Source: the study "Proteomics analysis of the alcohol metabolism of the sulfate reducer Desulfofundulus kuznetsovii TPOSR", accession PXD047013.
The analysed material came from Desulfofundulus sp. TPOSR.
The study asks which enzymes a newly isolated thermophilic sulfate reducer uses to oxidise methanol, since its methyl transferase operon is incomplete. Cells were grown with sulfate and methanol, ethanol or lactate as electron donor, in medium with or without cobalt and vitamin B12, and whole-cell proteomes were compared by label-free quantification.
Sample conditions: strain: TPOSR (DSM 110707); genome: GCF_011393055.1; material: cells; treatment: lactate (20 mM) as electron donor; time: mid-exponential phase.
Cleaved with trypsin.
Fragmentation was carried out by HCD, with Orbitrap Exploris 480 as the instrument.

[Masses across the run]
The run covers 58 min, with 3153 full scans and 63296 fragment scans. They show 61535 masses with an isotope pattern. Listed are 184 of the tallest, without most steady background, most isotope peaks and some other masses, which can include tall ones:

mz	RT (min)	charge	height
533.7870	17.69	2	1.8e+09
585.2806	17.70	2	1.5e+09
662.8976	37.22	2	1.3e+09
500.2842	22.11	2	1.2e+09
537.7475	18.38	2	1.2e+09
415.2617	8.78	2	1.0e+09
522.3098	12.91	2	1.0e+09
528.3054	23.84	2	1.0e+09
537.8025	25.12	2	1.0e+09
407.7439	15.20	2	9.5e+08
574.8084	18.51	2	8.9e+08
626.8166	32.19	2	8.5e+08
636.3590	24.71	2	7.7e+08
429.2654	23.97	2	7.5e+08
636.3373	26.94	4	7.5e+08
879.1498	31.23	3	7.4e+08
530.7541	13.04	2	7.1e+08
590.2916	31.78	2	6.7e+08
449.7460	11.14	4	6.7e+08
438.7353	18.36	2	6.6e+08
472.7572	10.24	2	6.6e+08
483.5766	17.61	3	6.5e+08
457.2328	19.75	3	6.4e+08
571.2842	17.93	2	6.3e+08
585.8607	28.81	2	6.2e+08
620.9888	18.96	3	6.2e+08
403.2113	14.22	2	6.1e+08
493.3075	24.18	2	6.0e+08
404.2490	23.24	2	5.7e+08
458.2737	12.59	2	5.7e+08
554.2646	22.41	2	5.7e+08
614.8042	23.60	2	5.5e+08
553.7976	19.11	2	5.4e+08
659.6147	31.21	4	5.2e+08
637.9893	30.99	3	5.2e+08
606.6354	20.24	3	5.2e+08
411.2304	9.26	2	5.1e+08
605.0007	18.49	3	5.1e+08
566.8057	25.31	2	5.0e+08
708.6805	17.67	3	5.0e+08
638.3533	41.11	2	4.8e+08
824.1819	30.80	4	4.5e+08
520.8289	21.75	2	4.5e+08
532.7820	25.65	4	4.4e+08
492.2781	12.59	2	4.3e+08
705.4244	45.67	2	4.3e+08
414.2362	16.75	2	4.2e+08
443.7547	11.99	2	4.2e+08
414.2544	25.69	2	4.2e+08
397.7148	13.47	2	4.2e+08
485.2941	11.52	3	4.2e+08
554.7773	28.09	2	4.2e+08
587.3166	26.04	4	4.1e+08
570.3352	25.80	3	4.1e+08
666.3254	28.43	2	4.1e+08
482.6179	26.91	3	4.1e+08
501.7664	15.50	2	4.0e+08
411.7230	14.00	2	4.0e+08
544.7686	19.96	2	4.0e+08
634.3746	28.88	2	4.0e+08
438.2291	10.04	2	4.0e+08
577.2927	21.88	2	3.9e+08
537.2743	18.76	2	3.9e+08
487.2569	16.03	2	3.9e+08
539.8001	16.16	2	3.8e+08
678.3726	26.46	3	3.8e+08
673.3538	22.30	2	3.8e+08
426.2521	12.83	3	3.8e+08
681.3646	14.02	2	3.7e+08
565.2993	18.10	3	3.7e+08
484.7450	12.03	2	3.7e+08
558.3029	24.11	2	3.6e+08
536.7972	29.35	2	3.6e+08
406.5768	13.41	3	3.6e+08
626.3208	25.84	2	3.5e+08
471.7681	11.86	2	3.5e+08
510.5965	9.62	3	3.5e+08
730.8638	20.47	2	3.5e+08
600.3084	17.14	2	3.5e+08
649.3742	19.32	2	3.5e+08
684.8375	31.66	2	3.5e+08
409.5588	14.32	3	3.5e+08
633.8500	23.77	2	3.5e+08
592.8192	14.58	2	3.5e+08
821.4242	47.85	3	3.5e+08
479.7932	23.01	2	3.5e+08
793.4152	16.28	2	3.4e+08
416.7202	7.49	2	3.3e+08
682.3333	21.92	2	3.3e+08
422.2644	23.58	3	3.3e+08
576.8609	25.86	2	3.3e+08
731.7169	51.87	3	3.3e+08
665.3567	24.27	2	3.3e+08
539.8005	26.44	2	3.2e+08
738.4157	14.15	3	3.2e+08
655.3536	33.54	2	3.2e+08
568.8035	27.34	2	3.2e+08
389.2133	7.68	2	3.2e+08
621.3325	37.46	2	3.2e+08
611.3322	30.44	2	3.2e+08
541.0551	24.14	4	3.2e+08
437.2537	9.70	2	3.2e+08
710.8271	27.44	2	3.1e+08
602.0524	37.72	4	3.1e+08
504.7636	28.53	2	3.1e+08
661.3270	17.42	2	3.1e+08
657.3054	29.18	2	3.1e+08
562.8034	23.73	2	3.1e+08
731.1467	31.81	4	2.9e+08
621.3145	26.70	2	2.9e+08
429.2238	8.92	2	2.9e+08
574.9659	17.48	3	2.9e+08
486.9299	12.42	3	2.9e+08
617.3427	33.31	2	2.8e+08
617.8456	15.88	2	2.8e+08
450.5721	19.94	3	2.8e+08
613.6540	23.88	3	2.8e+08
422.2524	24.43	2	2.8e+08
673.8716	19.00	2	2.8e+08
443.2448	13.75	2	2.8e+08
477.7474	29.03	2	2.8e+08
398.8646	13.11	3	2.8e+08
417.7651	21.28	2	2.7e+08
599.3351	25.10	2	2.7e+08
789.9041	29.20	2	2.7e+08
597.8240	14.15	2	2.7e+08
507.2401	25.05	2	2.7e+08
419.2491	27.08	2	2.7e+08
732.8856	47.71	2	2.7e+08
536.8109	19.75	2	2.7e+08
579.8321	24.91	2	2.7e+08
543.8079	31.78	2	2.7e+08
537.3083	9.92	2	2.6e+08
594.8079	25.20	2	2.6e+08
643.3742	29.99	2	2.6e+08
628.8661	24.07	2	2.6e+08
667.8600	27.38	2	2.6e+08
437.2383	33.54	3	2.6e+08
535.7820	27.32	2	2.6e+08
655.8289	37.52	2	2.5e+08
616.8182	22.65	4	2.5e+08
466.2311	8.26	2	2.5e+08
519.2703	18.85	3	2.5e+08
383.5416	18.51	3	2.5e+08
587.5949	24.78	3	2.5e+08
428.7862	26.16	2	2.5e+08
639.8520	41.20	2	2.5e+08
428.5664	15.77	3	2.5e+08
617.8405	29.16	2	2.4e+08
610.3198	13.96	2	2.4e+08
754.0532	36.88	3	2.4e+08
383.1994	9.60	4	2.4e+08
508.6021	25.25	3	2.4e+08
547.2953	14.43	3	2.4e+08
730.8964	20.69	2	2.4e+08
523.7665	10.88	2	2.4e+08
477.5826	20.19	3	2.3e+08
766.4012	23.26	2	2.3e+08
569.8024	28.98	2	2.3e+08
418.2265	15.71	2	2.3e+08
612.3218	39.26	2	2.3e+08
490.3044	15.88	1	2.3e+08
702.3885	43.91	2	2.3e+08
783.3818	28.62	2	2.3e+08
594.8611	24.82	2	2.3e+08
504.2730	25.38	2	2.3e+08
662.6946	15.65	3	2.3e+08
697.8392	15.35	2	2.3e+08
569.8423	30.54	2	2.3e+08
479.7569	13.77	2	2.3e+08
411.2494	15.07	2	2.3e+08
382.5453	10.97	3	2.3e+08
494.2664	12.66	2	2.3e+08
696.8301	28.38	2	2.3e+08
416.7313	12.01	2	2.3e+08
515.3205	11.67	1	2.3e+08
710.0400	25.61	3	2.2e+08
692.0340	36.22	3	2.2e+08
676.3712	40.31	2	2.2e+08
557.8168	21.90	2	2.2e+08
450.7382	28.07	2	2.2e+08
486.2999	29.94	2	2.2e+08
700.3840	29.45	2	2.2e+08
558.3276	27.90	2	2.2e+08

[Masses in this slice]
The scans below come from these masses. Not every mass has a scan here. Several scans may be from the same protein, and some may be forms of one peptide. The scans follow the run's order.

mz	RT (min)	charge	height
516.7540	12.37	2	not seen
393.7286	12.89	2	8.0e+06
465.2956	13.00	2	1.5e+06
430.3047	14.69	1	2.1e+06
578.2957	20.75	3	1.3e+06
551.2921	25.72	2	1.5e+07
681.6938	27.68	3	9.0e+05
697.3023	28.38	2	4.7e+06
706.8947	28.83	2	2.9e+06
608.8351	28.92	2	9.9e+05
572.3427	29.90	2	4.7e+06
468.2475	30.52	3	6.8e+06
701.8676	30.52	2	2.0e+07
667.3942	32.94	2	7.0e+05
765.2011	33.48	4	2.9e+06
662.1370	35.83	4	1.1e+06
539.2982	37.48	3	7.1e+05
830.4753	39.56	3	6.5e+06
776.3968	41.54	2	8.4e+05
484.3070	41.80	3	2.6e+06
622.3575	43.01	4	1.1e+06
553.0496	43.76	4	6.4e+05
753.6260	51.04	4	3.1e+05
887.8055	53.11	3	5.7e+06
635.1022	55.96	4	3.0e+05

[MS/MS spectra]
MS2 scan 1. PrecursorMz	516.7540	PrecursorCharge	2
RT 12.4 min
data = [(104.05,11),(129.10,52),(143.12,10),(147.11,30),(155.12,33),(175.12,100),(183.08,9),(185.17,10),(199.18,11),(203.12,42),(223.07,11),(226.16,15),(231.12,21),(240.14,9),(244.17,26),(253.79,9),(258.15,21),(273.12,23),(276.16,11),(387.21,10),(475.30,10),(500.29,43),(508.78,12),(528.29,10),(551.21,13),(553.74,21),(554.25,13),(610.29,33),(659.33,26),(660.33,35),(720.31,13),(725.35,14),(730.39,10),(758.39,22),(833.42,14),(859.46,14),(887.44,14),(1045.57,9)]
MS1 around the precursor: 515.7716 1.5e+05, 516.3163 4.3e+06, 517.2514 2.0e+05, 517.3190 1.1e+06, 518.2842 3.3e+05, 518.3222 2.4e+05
Candidate sequences: unidentified

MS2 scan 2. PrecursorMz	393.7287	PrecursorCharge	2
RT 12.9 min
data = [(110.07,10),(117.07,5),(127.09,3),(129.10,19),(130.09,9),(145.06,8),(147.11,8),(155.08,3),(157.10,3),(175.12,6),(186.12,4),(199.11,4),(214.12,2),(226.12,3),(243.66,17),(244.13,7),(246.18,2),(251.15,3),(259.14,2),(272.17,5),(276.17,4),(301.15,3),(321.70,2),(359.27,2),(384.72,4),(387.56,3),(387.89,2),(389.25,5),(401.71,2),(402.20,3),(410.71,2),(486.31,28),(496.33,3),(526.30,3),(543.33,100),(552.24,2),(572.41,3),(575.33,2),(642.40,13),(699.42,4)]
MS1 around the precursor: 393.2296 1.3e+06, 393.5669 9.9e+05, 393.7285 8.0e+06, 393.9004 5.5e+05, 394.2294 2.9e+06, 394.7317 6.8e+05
Candidate sequences:
  SGVGPITR (prob. 99%)
Source protein: 3-oxoacyl-[acyl-carrier-protein] synthase 2 (SAMN02745219_01232, A0A1M6EKQ5, Desulfofundulus thermosubterraneus)
Interpreted peaks: 117.07 a2 | 127.09 int(GP-CO) | 129.10 int(GV-CO) | 145.06 b2 | 155.08 int(GP) | 157.10 int(GV) | 175.12 y1 | 214.12 int(GVG) | 226.12 b3-H2O | 243.66 y4(2+) | 244.13 b3 | 259.14 y2-NH3 | 272.17 y5(2+) | 276.17 y2 | 301.15 b4 | 321.70 y6(2+) | 384.72 precursor-H2O(2+) | 389.25 y3 | 486.31 y4 | 526.30 y5-NH3 | 543.33 y5 | 642.40 y6 | 699.42 y7

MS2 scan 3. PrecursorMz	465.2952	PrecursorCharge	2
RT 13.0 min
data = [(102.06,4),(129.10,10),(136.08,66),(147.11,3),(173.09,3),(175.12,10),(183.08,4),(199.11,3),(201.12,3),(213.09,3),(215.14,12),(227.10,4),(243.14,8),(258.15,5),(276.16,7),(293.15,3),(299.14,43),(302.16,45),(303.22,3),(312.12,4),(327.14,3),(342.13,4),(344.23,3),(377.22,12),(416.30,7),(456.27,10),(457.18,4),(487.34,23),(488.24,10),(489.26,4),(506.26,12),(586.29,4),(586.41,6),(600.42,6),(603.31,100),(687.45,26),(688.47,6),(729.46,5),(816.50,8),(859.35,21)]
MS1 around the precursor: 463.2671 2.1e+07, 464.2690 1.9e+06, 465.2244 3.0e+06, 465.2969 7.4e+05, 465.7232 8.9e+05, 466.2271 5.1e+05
Candidate sequences:
  LETVAIKR (prob. 98%)
Source protein: 3-oxoacyl-[acyl-carrier-protein] synthase 2 (SAMN02745219_01232, A0A1M6EKQ5, Desulfofundulus thermosubterraneus)
Interpreted peaks: 102.06 imm. E | 175.12 y1 | 215.14 a2 | 243.14 b2 | 303.22 y2 | 344.23 y6(2+) | 416.30 y3 | 487.34 y4 | 586.41 y5 | 687.45 y6 | 816.50 y7

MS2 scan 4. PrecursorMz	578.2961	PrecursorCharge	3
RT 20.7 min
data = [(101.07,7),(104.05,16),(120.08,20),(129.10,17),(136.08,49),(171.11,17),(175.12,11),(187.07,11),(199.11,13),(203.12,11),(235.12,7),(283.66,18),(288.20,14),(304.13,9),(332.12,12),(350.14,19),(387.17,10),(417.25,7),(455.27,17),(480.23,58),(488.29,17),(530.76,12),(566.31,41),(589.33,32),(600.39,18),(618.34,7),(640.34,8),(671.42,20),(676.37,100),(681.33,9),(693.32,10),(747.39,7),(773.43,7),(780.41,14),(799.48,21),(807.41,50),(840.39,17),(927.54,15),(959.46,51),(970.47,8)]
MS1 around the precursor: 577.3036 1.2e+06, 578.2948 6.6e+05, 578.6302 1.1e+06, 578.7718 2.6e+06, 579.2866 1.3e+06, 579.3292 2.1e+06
Candidate sequences:
  ADNKYTFIVDPHANK (prob. 90%)
Source protein: Large ribosomal subunit protein uL23 (rplW, A0A1M6G810, Desulfofundulus thermosubterraneus)
Interpreted peaks: 120.08 imm. F | 129.10 y1-H2O | 136.08 imm. Y | 187.07 b2 | 283.66 y5(2+) | 566.31 y5 | 681.33 y6 | 693.32 b6 | 780.41 y7 | 840.39 b7

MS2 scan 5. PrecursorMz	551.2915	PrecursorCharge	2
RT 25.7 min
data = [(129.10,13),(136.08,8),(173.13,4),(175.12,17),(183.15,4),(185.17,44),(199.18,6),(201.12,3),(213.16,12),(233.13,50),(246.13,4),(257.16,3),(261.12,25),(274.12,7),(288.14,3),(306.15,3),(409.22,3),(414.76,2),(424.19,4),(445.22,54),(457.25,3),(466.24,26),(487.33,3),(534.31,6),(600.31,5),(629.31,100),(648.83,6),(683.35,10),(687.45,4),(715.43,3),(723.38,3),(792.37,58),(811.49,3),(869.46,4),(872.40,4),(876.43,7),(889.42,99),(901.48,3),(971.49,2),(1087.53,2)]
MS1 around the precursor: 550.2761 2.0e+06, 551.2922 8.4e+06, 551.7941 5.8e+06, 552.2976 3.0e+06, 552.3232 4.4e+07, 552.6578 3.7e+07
Candidate sequences:
  VLPYYGYAR (prob. 99%)
Source protein: Ribose-phosphate pyrophosphokinase (prs, A0A1M6CUL5, Desulfofundulus thermosubterraneus)
Interpreted peaks: 136.08 imm. Y | 175.12 y1 | 185.17 a2 | 213.16 b2 | 233.13 int(PY-CO) | 261.12 int(PY) | 409.22 y3 | 424.19 int(PYY) | 445.22 y7(2+) | 466.24 y4 | 629.31 y5 | 792.37 y6 | 872.40 y7-NH3 | 889.42 y7

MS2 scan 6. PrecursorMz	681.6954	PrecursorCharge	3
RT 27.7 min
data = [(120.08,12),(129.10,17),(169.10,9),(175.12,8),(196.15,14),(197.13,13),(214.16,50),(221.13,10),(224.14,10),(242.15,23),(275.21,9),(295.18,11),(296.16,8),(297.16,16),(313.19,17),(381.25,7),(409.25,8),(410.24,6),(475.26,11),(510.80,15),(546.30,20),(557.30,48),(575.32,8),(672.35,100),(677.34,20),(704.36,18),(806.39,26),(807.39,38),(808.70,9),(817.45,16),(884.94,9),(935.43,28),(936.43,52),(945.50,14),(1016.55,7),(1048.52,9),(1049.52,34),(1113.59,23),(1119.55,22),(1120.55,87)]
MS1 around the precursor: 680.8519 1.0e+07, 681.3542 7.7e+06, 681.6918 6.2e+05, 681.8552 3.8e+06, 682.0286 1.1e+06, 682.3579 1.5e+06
Candidate sequences:
  FAAEVKDFDPTRYIDKK (prob. 60%)
Source protein: 3-oxoacyl-[acyl-carrier-protein] synthase 2 (SAMN02745219_01232, A0A1M6EKQ5, Desulfofundulus thermosubterraneus), if the peptide is right
Interpreted peaks: 120.08 imm. F | 129.10 y1-H2O | 275.21 y2 | 510.80 y8(2+) | 884.94 b15(2+)

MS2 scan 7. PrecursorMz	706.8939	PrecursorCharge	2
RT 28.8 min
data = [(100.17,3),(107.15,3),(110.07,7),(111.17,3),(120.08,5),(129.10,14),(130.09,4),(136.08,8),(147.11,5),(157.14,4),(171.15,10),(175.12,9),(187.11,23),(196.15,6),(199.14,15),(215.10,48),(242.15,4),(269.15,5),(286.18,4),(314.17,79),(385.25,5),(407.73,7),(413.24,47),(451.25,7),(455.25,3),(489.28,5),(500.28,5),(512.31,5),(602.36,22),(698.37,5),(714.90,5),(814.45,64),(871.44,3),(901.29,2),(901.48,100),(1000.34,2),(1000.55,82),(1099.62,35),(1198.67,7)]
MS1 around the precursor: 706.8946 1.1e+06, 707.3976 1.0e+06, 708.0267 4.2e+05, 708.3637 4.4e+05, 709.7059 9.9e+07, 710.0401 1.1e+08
Candidate sequences:
  DVVVVSPDLGGVTR (prob. 99%)
Source protein: Ribose-phosphate pyrophosphokinase (prs, A0A1M6CUL5, Desulfofundulus thermosubterraneus)
Interpreted peaks: 171.15 int(VV-CO) | 175.12 y1 | 187.11 a2 | 199.14 int(VV) | 215.10 b2 | 286.18 a3 | 314.17 b3 | 385.25 a4 | 407.73 y8(2+) | 413.24 b4 | 451.25 y9(2+) | 489.28 y5 | 512.31 b5 | 602.36 y6 | 814.45 y8 | 901.48 y9 | 1000.55 y10 | 1099.62 y11

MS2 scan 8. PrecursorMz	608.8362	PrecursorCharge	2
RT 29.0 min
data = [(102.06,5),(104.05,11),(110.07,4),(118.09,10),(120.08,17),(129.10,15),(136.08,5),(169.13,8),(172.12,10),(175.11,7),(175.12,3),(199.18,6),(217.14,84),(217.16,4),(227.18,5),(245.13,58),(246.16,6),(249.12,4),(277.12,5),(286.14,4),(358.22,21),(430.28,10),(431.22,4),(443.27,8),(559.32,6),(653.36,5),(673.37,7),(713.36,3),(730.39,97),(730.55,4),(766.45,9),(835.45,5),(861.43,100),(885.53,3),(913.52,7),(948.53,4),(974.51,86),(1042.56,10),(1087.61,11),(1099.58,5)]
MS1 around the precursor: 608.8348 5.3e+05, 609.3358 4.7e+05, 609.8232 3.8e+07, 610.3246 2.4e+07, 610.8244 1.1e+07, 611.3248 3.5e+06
Candidate sequences:
  KGD(-h2o)KIELFEGV (prob. 25%)
  KGDKIE(-h2o)LFEGV (prob. 15%)
The peaks do not settle the modification site.
Source protein: Large ribosomal subunit protein uL23 (rplW, A0A1M6G810, Desulfofundulus thermosubterraneus), if the peptide is right
Interpreted peaks under the best match: 102.06 imm. E | 118.09 y1 | 120.08 imm. F | 175.11 y2 | 286.14 y3-H2O | 653.36 b6 | 766.45 b7 | 885.53 a8 | 913.52 b8 | 1042.56 b9 | 1099.58 b10

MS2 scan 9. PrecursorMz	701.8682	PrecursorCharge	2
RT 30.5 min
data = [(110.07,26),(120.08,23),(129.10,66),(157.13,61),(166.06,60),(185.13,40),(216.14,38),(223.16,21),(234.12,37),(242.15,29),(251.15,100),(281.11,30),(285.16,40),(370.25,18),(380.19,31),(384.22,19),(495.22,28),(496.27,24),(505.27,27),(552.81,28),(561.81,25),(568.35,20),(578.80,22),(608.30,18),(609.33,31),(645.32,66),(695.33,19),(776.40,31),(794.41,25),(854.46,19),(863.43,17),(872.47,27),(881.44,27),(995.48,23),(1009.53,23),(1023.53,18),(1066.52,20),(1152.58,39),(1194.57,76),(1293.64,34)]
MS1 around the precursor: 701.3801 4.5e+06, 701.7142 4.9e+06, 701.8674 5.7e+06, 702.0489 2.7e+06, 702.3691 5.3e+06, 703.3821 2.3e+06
Candidate sequences:
  IHEDLSVSKLFD (prob. 99%)
Source protein: Ribose-phosphate pyrophosphokinase (prs, A0A1M6CUL5, Desulfofundulus thermosubterraneus)
Interpreted peaks: 110.07 imm. H | 120.08 imm. F | 216.14 int(SK) | 223.16 a2 | 251.15 b2 | 281.11 y2 | 380.19 b3 | 495.22 b4 | 505.27 b9(2+) | 552.81 b10-H2O(2+) | 561.81 b10(2+) | 608.30 b5 | 609.33 y5 | 645.32 y11(2+) | 695.33 b6 | 776.40 b7-H2O | 794.41 b7 | 863.43 b8-H2O | 881.44 b8 | 1009.53 b9 | 1023.53 y9 | 1152.58 y10
Further peaks fit a co-eluting peptide: LAGGVAVIQVGAATETEMKEK [z=3] - 185.13 b2 | 242.15 b3 | 568.35 b7 | 995.48 y8 | 1194.57 y11 | 1293.64 y12

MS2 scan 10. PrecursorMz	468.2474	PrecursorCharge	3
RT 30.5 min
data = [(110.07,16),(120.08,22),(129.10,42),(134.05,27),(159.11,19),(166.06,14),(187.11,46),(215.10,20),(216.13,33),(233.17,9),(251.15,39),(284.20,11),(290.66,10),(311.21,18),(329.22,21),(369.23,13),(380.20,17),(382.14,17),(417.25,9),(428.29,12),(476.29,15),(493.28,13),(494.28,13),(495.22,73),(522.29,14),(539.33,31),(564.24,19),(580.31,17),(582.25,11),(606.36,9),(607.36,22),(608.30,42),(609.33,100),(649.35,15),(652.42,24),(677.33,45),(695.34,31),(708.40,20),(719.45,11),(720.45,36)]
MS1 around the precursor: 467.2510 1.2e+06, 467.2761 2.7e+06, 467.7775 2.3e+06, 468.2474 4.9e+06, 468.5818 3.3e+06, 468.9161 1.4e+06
Same neutral mass as scan 9, in a different charge state and at about the same time. The peaks in common include scan 9's b2, b3, b4, b5, b6 and y5.
Candidate sequences:
  IHEDLSVSKLFD (prob. 99%)
Source protein: Ribose-phosphate pyrophosphokinase (prs, A0A1M6CUL5, Desulfofundulus thermosubterraneus)
Interpreted peaks: 110.07 imm. H | 120.08 imm. F | 134.05 y1 | 159.11 int(SV-CO) | 187.11 int(SV) | 216.13 int(SK) | 251.15 b2 | 311.21 int(SKL-H2O) | 329.22 int(SKL) | 380.20 b3 | 382.14 int(HED) | 428.29 int(VSKL) | 476.29 int(SKLF) | 495.22 b4 | 522.29 y4 | 580.31 a5 | 608.30 b5 | 609.33 y5 | 677.33 b6-H2O | 695.34 b6 | 708.40 y6

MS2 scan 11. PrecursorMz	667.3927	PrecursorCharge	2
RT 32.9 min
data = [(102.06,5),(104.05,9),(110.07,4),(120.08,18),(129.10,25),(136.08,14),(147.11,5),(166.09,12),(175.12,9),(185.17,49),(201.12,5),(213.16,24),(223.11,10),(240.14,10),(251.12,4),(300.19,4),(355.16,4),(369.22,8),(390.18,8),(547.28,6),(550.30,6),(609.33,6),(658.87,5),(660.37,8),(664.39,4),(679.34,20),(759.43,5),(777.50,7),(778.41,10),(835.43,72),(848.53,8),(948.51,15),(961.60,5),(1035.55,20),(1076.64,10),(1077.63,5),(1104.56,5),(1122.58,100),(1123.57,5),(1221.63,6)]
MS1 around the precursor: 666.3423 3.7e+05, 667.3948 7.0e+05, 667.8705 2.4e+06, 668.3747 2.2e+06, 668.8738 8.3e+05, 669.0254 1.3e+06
Candidate sequences:
  EKDLALFVSLAK (prob. 99%)
Source protein: Flagellar biosynthetic protein FliP (fliP, A0A6N7IN63, Desulfofundulus thermobenzoicus)
Interpreted peaks: 102.06 a1 | 120.08 imm. F | 129.10 y1-H2O | 147.11 y1 | 201.12 y2-NH3 | 240.14 b2-H2O | 355.16 b3-H2O | 550.30 b10-NH3(2+) | 658.87 precursor-NH3(2+) | 664.39 y6 | 777.50 y7 | 848.53 y8 | 961.60 y9 | 1076.64 y10
Further peaks fit a co-eluting peptide: LVSSLGVEEFVR [z=2] - 175.12 y1 | 213.16 b2 | 300.19 b3 | 679.34 y5 | 835.43 y7 | 948.51 y8 | 1035.55 y9 | 1122.58 y10

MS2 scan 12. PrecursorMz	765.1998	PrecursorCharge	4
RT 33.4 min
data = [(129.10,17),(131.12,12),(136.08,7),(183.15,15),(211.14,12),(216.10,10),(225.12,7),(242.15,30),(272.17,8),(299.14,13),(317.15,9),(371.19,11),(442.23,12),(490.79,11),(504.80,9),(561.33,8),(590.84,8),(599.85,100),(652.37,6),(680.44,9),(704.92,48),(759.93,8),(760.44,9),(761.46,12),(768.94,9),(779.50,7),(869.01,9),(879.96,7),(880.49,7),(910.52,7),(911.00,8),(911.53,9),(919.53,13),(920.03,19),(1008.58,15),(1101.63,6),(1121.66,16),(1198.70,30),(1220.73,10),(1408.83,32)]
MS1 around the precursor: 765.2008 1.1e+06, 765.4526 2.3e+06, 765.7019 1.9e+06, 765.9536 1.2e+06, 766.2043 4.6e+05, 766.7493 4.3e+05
Candidate sequences:
  LQEAPIKEVLVTNTIPIPPEKMIDKIK (prob. 90%)
Source protein: Ribose-phosphate pyrophosphokinase (prs, A0A1M6CUL5, Desulfofundulus thermosubterraneus)
Interpreted peaks: 129.10 y1-H2O | 183.15 int(PI-CO) | 211.14 int(PI) | 216.10 int(TN) | 225.12 b2-NH3 | 242.15 b2 | 299.14 int(TNT-H2O) | 317.15 int(TNT) | 371.19 b3 | 442.23 b4 | 504.80 b9(2+) | 561.33 b10(2+) | 590.84 y10-H2O(2+) | 599.85 y10(2+) | 652.37 b6 | 680.44 int(PIKEVL) | 704.92 y12(2+) | 759.93 b14-H2O(2+) | 761.46 y13(2+) | 768.94 b14(2+) | 869.01 y15(2+) | 910.52 y16-H2O(2+) | 919.53 y16(2+) | 920.03 y16(2+) isotope | 1008.58 b9 | 1101.63 y9 | 1121.66 b10 | 1198.70 y10 | 1220.73 b11 | 1408.83 y12

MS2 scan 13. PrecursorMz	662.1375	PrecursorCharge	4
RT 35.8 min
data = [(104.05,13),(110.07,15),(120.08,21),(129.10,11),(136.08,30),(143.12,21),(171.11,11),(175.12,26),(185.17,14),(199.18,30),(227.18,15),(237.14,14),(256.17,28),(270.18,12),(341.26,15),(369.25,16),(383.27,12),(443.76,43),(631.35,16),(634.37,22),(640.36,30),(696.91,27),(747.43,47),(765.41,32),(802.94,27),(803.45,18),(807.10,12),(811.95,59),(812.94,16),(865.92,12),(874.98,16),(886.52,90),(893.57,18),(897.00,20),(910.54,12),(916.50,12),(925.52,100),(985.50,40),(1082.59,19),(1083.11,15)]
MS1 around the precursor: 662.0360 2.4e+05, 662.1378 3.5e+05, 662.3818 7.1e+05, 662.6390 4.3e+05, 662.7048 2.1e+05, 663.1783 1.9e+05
Candidate sequences:
  VGVILGSGIGGIETLEEQHQVLLKR (prob. 90%)
Source protein: 3-oxoacyl-[acyl-carrier-protein] synthase 2 (SAMN02745219_01232, A0A1M6EKQ5, Desulfofundulus thermosubterraneus)
Interpreted peaks: 110.07 imm. H | 129.10 a2 | 143.12 int(LG-CO) | 171.11 int(LG) | 175.12 y1 | 199.18 int(IL-CO) | 227.18 int(IL) | 256.17 b3 | 270.18 int(GVI) | 341.26 a4 | 369.25 b4 | 383.27 int(GVIL) | 631.35 y10-H2O(2+) | 640.36 y10(2+) | 696.91 y11(2+) | 747.43 y12(2+) | 811.95 y13(2+) | 893.57 y7 | 897.00 y15(2+) | 910.54 b11 | 916.50 y16-H2O(2+) | 925.52 y16(2+) | 1082.59 y20(2+)

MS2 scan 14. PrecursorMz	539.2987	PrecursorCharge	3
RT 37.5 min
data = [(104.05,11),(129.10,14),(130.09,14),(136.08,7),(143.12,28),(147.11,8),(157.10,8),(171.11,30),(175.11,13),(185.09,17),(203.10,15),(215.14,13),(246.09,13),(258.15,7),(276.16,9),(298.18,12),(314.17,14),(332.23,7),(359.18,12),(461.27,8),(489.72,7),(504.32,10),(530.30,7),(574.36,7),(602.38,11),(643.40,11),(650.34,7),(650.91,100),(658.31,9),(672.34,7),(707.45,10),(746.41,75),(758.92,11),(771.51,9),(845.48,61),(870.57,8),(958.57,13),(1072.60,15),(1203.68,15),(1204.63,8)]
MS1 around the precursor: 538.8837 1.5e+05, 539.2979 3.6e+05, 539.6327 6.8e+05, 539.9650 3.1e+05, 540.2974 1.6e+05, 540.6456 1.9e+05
Candidate sequences:
  VAEIMNIVGDIEGKK (prob. 99%)
Source protein: Ribose-phosphate pyrophosphokinase (prs, A0A1M6CUL5, Desulfofundulus thermosubterraneus)
Interpreted peaks: 104.05 imm. M | 129.10 y1-H2O | 130.09 y1-NH3 | 143.12 a2 | 147.11 y1 | 157.10 int(VG) | 171.11 b2 | 246.09 int(MN) | 314.17 int(AEI) | 332.23 y3 | 359.18 int(IMN) | 461.27 y4 | 574.36 y5 | 650.34 y12-NH3(2+) | 658.31 b6 | 746.41 y7 | 758.92 y14(2+) | 845.48 y8 | 958.57 y9 | 1072.60 y10

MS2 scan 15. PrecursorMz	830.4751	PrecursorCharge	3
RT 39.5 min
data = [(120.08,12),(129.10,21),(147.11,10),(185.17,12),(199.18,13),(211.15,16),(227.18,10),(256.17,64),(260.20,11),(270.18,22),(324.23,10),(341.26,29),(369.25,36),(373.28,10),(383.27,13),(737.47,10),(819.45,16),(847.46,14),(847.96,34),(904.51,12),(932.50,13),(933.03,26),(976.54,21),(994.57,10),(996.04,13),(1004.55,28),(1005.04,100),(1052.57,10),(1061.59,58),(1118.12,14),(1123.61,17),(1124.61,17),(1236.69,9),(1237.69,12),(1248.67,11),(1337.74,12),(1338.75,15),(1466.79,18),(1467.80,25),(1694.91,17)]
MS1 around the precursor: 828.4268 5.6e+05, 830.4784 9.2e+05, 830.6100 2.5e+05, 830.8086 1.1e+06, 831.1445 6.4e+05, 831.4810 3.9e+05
Compared with scan 13, the neutral mass is about 156.12 Da lighter. Recurring here: scan 13's b3 and b4. Shifted by that mass, divided by the ion's charge: that scan's y7 to 737.47 (y6 here), y16(2+) to 847.46 (y15(2+) here), y20(2+) to 1004.55 (y19(2+) here).
Candidate sequences:
  VGVILGSGIGGIETLEEQHQVLLK (prob. 99%)
Source protein: 3-oxoacyl-[acyl-carrier-protein] synthase 2 (SAMN02745219_01232, A0A1M6EKQ5, Desulfofundulus thermosubterraneus)
Interpreted peaks: 129.10 a2 | 147.11 y1 | 256.17 b3 | 260.20 y2 | 270.18 int(GVI) | 341.26 a4 | 369.25 b4 | 373.28 y3 | 383.27 int(GVIL) | 737.47 y6 | 847.46 y15(2+) | 932.50 y17(2+) | 976.54 y8-H2O | 994.57 y8 | 996.04 y19-NH3(2+) | 1004.55 y19(2+) | 1052.57 y20-NH3(2+) | 1123.61 y9 | 1124.61 y9 isotope | 1236.69 y10 | 1237.69 y10 isotope | 1337.74 y11 | 1338.75 y11 isotope | 1466.79 y12

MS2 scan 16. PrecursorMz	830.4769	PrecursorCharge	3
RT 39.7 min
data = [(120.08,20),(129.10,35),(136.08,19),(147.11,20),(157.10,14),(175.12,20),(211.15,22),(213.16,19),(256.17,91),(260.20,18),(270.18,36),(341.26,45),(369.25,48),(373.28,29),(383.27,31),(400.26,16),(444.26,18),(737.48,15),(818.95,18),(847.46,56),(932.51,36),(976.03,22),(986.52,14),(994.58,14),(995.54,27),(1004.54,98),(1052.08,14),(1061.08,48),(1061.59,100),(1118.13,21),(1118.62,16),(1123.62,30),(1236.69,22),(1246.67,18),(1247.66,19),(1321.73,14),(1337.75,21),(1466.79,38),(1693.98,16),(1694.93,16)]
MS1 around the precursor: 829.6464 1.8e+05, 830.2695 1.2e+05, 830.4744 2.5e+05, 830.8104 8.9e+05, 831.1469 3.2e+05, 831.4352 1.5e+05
Same precursor as scan 15 and at about the same time. Shared peaks include scan 15's y8, y9, y10, y11, y12, y15(2+), y17(2+) and y19(2+).
Candidate sequences:
  VGVILGSGIGGIETLEEQHQVLLK (prob. 99%)
Source protein: 3-oxoacyl-[acyl-carrier-protein] synthase 2 (SAMN02745219_01232, A0A1M6EKQ5, Desulfofundulus thermosubterraneus)
Interpreted peaks: 129.10 a2 | 147.11 y1 | 157.10 b2 | 213.16 int(VI) | 256.17 b3 | 260.20 y2 | 270.18 int(GVI) | 341.26 a4 | 369.25 b4 | 373.28 y3 | 383.27 int(GVIL) | 737.48 y6 | 818.95 y14(2+) | 847.46 y15(2+) | 932.51 y17(2+) | 976.03 y18(2+) | 994.58 y8 | 995.54 y19-H2O(2+) | 1004.54 y19(2+) | 1052.08 y20-H2O(2+) | 1061.08 y20(2+) | 1061.59 y20(2+) isotope | 1123.62 y9 | 1236.69 y10 | 1337.75 y11 | 1466.79 y12

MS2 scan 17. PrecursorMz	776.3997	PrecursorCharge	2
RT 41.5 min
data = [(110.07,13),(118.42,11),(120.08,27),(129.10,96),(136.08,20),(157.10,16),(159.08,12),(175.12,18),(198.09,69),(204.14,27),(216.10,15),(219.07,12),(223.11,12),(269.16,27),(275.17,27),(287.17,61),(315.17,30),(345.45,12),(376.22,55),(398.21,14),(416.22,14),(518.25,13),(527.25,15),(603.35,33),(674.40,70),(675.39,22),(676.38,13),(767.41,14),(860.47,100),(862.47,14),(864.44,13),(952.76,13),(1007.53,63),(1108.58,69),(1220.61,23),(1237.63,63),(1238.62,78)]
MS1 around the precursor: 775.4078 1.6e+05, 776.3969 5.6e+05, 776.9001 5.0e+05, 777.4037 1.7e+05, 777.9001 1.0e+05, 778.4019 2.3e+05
Candidate sequences:
  GTGVETFWANITAGK (prob. 99%)
Source protein: 3-oxoacyl-[acyl-carrier-protein] synthase 2 (SAMN02745219_01232, A0A1M6EKQ5, Desulfofundulus thermosubterraneus)
Interpreted peaks: 120.08 imm. F | 129.10 y1-H2O | 157.10 int(GV) | 159.08 b2 | 198.09 b3-H2O | 204.14 y2 | 216.10 b3 | 275.17 y3 | 287.17 a4 | 315.17 b4 | 376.22 y4 | 527.25 b6-H2O | 603.35 y6 | 860.47 y8 | 1007.53 y9 | 1108.58 y10 | 1220.61 y11-NH3 | 1237.63 y11

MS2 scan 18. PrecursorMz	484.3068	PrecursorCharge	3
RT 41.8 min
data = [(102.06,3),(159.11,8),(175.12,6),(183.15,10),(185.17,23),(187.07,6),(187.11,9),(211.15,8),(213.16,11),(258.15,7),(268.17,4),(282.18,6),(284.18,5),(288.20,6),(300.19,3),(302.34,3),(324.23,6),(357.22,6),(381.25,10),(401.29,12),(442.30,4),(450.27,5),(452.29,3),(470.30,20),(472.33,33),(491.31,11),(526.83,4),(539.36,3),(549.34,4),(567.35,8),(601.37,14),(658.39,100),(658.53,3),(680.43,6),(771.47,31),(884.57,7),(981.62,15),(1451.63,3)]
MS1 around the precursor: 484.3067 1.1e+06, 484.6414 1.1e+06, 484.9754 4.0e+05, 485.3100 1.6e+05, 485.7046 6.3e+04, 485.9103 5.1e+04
Candidate sequences:
  VLSVAPLLGEAIIR (prob. 99%)
Source protein: a variant or close relative of Ribose-phosphate pyrophosphokinase (prs, A0A1M6CUL5, Desulfofundulus thermosubterraneus)
Interpreted peaks: 102.06 imm. E | 159.11 int(SV-CO) | 175.12 y1 | 183.15 int(PL-CO) | 185.17 a2 | 187.07 int(GE) | 187.11 int(SV) | 211.15 int(PL) | 213.16 b2 | 258.15 int(SVA) | 282.18 b3-H2O | 288.20 y2 | 300.19 b3 | 324.23 int(PLL) | 381.25 b4-H2O | 401.29 y3 | 442.30 a5 | 452.29 b5-H2O | 470.30 b5 | 472.33 y4 | 491.31 y9(2+) | 526.83 y10(2+) | 539.36 a6 | 549.34 b6-H2O | 567.35 b6 | 601.37 y5 | 658.39 y6 | 680.43 b7 | 771.47 y7 | 884.57 y8 | 981.62 y9

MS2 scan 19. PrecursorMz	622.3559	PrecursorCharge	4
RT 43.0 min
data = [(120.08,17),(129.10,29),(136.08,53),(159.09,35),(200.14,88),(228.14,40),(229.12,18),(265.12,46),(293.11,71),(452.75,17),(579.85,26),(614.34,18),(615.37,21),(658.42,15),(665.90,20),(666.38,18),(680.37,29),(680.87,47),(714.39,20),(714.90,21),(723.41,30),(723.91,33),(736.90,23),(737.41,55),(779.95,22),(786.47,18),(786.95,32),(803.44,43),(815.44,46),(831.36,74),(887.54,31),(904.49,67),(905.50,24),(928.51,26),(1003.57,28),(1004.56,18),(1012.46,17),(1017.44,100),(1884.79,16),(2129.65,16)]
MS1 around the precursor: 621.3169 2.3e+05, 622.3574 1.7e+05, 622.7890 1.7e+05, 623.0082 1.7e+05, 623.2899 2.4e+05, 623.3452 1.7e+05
Candidate sequences:
  KVIMIDDIIDTAGTITQGAAALKK (prob. 90%)
Source protein: Ribose-phosphate pyrophosphokinase (prs, A0A1M6CUL5, Desulfofundulus thermosubterraneus)
Interpreted peaks: 129.10 y1-H2O | 228.14 b4-NH3(2+) | 579.85 y12(2+) | 615.37 y13(2+) | 658.42 y7 | 665.90 y14(2+) | 714.39 y15-H2O(2+) | 714.90 y15-NH3(2+) | 723.41 y15(2+) | 723.91 y15(2+) isotope | 779.95 y16(2+) | 786.47 y8 | 815.44 b7 | 887.54 y9 | 928.51 b8

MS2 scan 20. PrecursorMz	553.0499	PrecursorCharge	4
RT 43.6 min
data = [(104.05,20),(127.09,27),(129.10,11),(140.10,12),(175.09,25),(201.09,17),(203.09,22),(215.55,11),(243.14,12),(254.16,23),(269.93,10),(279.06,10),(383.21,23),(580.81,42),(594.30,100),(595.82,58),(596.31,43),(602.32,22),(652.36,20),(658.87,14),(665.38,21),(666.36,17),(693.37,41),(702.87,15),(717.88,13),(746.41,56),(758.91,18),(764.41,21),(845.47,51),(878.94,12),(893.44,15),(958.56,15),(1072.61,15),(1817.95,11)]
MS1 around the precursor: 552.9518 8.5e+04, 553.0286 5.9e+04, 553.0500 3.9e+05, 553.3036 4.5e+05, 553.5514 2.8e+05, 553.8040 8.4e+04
Compared with scan 14, this peptide measures about 593.30 Da heavier. Shared peaks include scan 14's y7, y8, y9, y10 and y14(2+). Moved by the same mass: that scan's b2 to 764.41 (b7 here).
Candidate sequences:
  RPEPNVAEIMNIVGDIEGKK (prob. 99%)
Source protein: Ribose-phosphate pyrophosphokinase (prs, A0A1M6CUL5, Desulfofundulus thermosubterraneus)
Interpreted peaks: 104.05 imm. M | 129.10 y1-H2O | 201.09 int(AE) | 243.14 int(EI) | 254.16 b2 | 383.21 b3 | 594.30 b5 | 602.32 y11(2+) | 658.87 y12(2+) | 665.38 a6 | 693.37 b6 | 746.41 y7 | 758.91 y14(2+) | 764.41 b7 | 845.47 y8 | 893.44 b8 | 958.56 y9 | 1072.61 y10

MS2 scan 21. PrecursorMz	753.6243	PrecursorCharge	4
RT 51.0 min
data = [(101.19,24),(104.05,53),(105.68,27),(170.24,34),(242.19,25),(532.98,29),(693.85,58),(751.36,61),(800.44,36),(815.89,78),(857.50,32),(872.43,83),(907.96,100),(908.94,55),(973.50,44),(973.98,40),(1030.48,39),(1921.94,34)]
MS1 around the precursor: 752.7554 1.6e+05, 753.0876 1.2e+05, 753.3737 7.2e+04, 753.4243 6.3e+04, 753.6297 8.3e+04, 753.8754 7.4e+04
Candidate sequences:
  FTQFALAATNMALEDAGLDLEQVDRDR as its M+1 isotope (prob. 60%)
Source protein: 3-oxoacyl-[acyl-carrier-protein] synthase 2 (SAMN02745219_01232, A0A1M6EKQ5, Desulfofundulus thermosubterraneus), if the peptide is right
Interpreted peaks: 104.05 imm. M | 693.85 y12(2+) | 751.36 y13(2+) | 815.89 y14(2+) | 872.43 y15(2+) | 907.96 y16(2+) | 1030.48 y18(2+)

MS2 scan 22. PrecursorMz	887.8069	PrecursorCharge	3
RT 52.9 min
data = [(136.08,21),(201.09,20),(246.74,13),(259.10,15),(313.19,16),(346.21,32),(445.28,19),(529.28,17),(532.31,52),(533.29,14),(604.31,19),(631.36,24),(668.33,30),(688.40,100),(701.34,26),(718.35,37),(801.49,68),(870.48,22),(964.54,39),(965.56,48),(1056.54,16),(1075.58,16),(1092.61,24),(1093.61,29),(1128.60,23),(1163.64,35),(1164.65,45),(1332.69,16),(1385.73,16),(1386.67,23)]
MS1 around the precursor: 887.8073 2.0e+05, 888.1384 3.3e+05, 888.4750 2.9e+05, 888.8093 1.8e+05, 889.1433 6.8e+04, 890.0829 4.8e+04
Candidate sequences:
  IFTGNANPQLAEEIAQYLGVSVGAAK (prob. 90%)
Source protein: Ribose-phosphate pyrophosphokinase (prs, A0A1M6CUL5, Desulfofundulus thermosubterraneus)
Interpreted peaks: 136.08 imm. Y | 201.09 int(AE) | 313.19 int(QLA) | 346.21 y4 | 445.28 y5 | 532.31 y6 | 604.31 b6 | 668.33 int(PQLAEE) | 688.40 y8 | 718.35 b7 | 801.49 y9 | 964.54 y10 | 1056.54 b10 | 1075.58 y11-NH3 | 1092.61 y11 | 1093.61 y11 isotope | 1163.64 y12 | 1164.65 y12 isotope

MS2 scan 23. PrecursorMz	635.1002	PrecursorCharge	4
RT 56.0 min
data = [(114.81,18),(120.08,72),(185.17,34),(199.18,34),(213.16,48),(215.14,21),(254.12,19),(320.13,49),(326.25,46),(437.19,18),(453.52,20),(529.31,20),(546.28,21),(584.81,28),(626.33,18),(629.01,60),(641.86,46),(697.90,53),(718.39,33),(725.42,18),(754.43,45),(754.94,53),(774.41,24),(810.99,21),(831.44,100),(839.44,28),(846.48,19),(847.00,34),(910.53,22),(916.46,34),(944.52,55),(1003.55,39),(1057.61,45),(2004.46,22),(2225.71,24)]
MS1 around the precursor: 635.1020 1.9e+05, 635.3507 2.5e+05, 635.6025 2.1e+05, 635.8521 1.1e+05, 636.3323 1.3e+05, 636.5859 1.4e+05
Candidate sequences:
  DGFVIGEGAAILILETLEHAQGRK (prob. 90%)
Source protein: 3-oxoacyl-[acyl-carrier-protein] synthase 2 (SAMN02745219_01232, A0A1M6EKQ5, Desulfofundulus thermosubterraneus)
Interpreted peaks: 120.08 imm. F | 320.13 b3 | 584.81 y10(2+) | 697.90 y12(2+) | 754.43 y13(2+) | 754.94 y13(2+) isotope | 810.99 y14(2+) | 846.48 y15(2+) | 910.53 y17(2+) | 1003.55 y19(2+)
Further peaks fit a co-eluting peptide: LVLLGSEAAAVAR [z=2] - 213.16 b2 | 326.25 b3 | 774.41 y8 | 944.52 y10 | 1057.61 y11

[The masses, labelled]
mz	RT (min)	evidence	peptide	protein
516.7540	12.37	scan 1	unknown	-
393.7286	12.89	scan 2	SGVGPITR	3-oxoacyl-[acyl-carrier-protein] synthase 2 (A0A1M6EKQ5)
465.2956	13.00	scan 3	LETVAIKR	3-oxoacyl-[acyl-carrier-protein] synthase 2 (A0A1M6EKQ5)
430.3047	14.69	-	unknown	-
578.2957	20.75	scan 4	ADNKYTFIVDPHANK	rplW
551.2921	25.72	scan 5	VLPYYGYAR	prs
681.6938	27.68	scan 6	FAAEVKDFDPTRYIDKK (uncertain)	3-oxoacyl-[acyl-carrier-protein] synthase 2 (A0A1M6EKQ5), if the peptide is right
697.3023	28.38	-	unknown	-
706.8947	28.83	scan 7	DVVVVSPDLGGVTR	prs
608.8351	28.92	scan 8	KGD(-h2o)KIELFEGV (only a guess)	rplW, if the peptide is right
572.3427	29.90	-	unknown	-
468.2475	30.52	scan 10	IHEDLSVSKLFD	prs
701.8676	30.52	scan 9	IHEDLSVSKLFD	prs
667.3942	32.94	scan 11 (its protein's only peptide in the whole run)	EKDLALFVSLAK	fliP (rests on one peptide)
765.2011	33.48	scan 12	LQEAPIKEVLVTNTIPIPPEKMIDKIK	prs
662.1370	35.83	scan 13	VGVILGSGIGGIETLEEQHQVLLKR	3-oxoacyl-[acyl-carrier-protein] synthase 2 (A0A1M6EKQ5)
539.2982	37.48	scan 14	VAEIMNIVGDIEGKK	prs
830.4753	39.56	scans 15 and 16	VGVILGSGIGGIETLEEQHQVLLK	3-oxoacyl-[acyl-carrier-protein] synthase 2 (A0A1M6EKQ5)
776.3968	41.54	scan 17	GTGVETFWANITAGK	3-oxoacyl-[acyl-carrier-protein] synthase 2 (A0A1M6EKQ5)
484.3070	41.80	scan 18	VLSVAPLLGEAIIR	a variant or close relative of prs
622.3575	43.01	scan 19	KVIMIDDIIDTAGTITQGAAALKK	prs
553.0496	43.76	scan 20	RPEPNVAEIMNIVGDIEGKK	prs
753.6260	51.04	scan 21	FTQFALAATNMALEDAGLDLEQVDRDR as its M+1 isotope (uncertain)	3-oxoacyl-[acyl-carrier-protein] synthase 2 (A0A1M6EKQ5), if the peptide is right
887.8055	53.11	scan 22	IFTGNANPQLAEEIAQYLGVSVGAAK	prs
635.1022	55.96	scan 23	DGFVIGEGAAILILETLEHAQGRK	3-oxoacyl-[acyl-carrier-protein] synthase 2 (A0A1M6EKQ5)

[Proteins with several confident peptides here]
- Scans 2, 3, 13, 15, 16, 17 and 23: 6 peptides of 3-oxoacyl-[acyl-carrier-protein] synthase 2 (SAMN02745219_01232, A0A1M6EKQ5, Desulfofundulus thermosubterraneus). These scans cover residues 17-39, 100-124, 227-250 and 313-320 of its 411 residues. Scans 6 and 21 may belong here too.
- Scans 5, 7, 9, 10, 12, 14, 18, 19, 20 and 22: 9 peptides of Ribose-phosphate pyrophosphokinase (prs, A0A1M6CUL5, Desulfofundulus thermosubterraneus) or of its close relatives.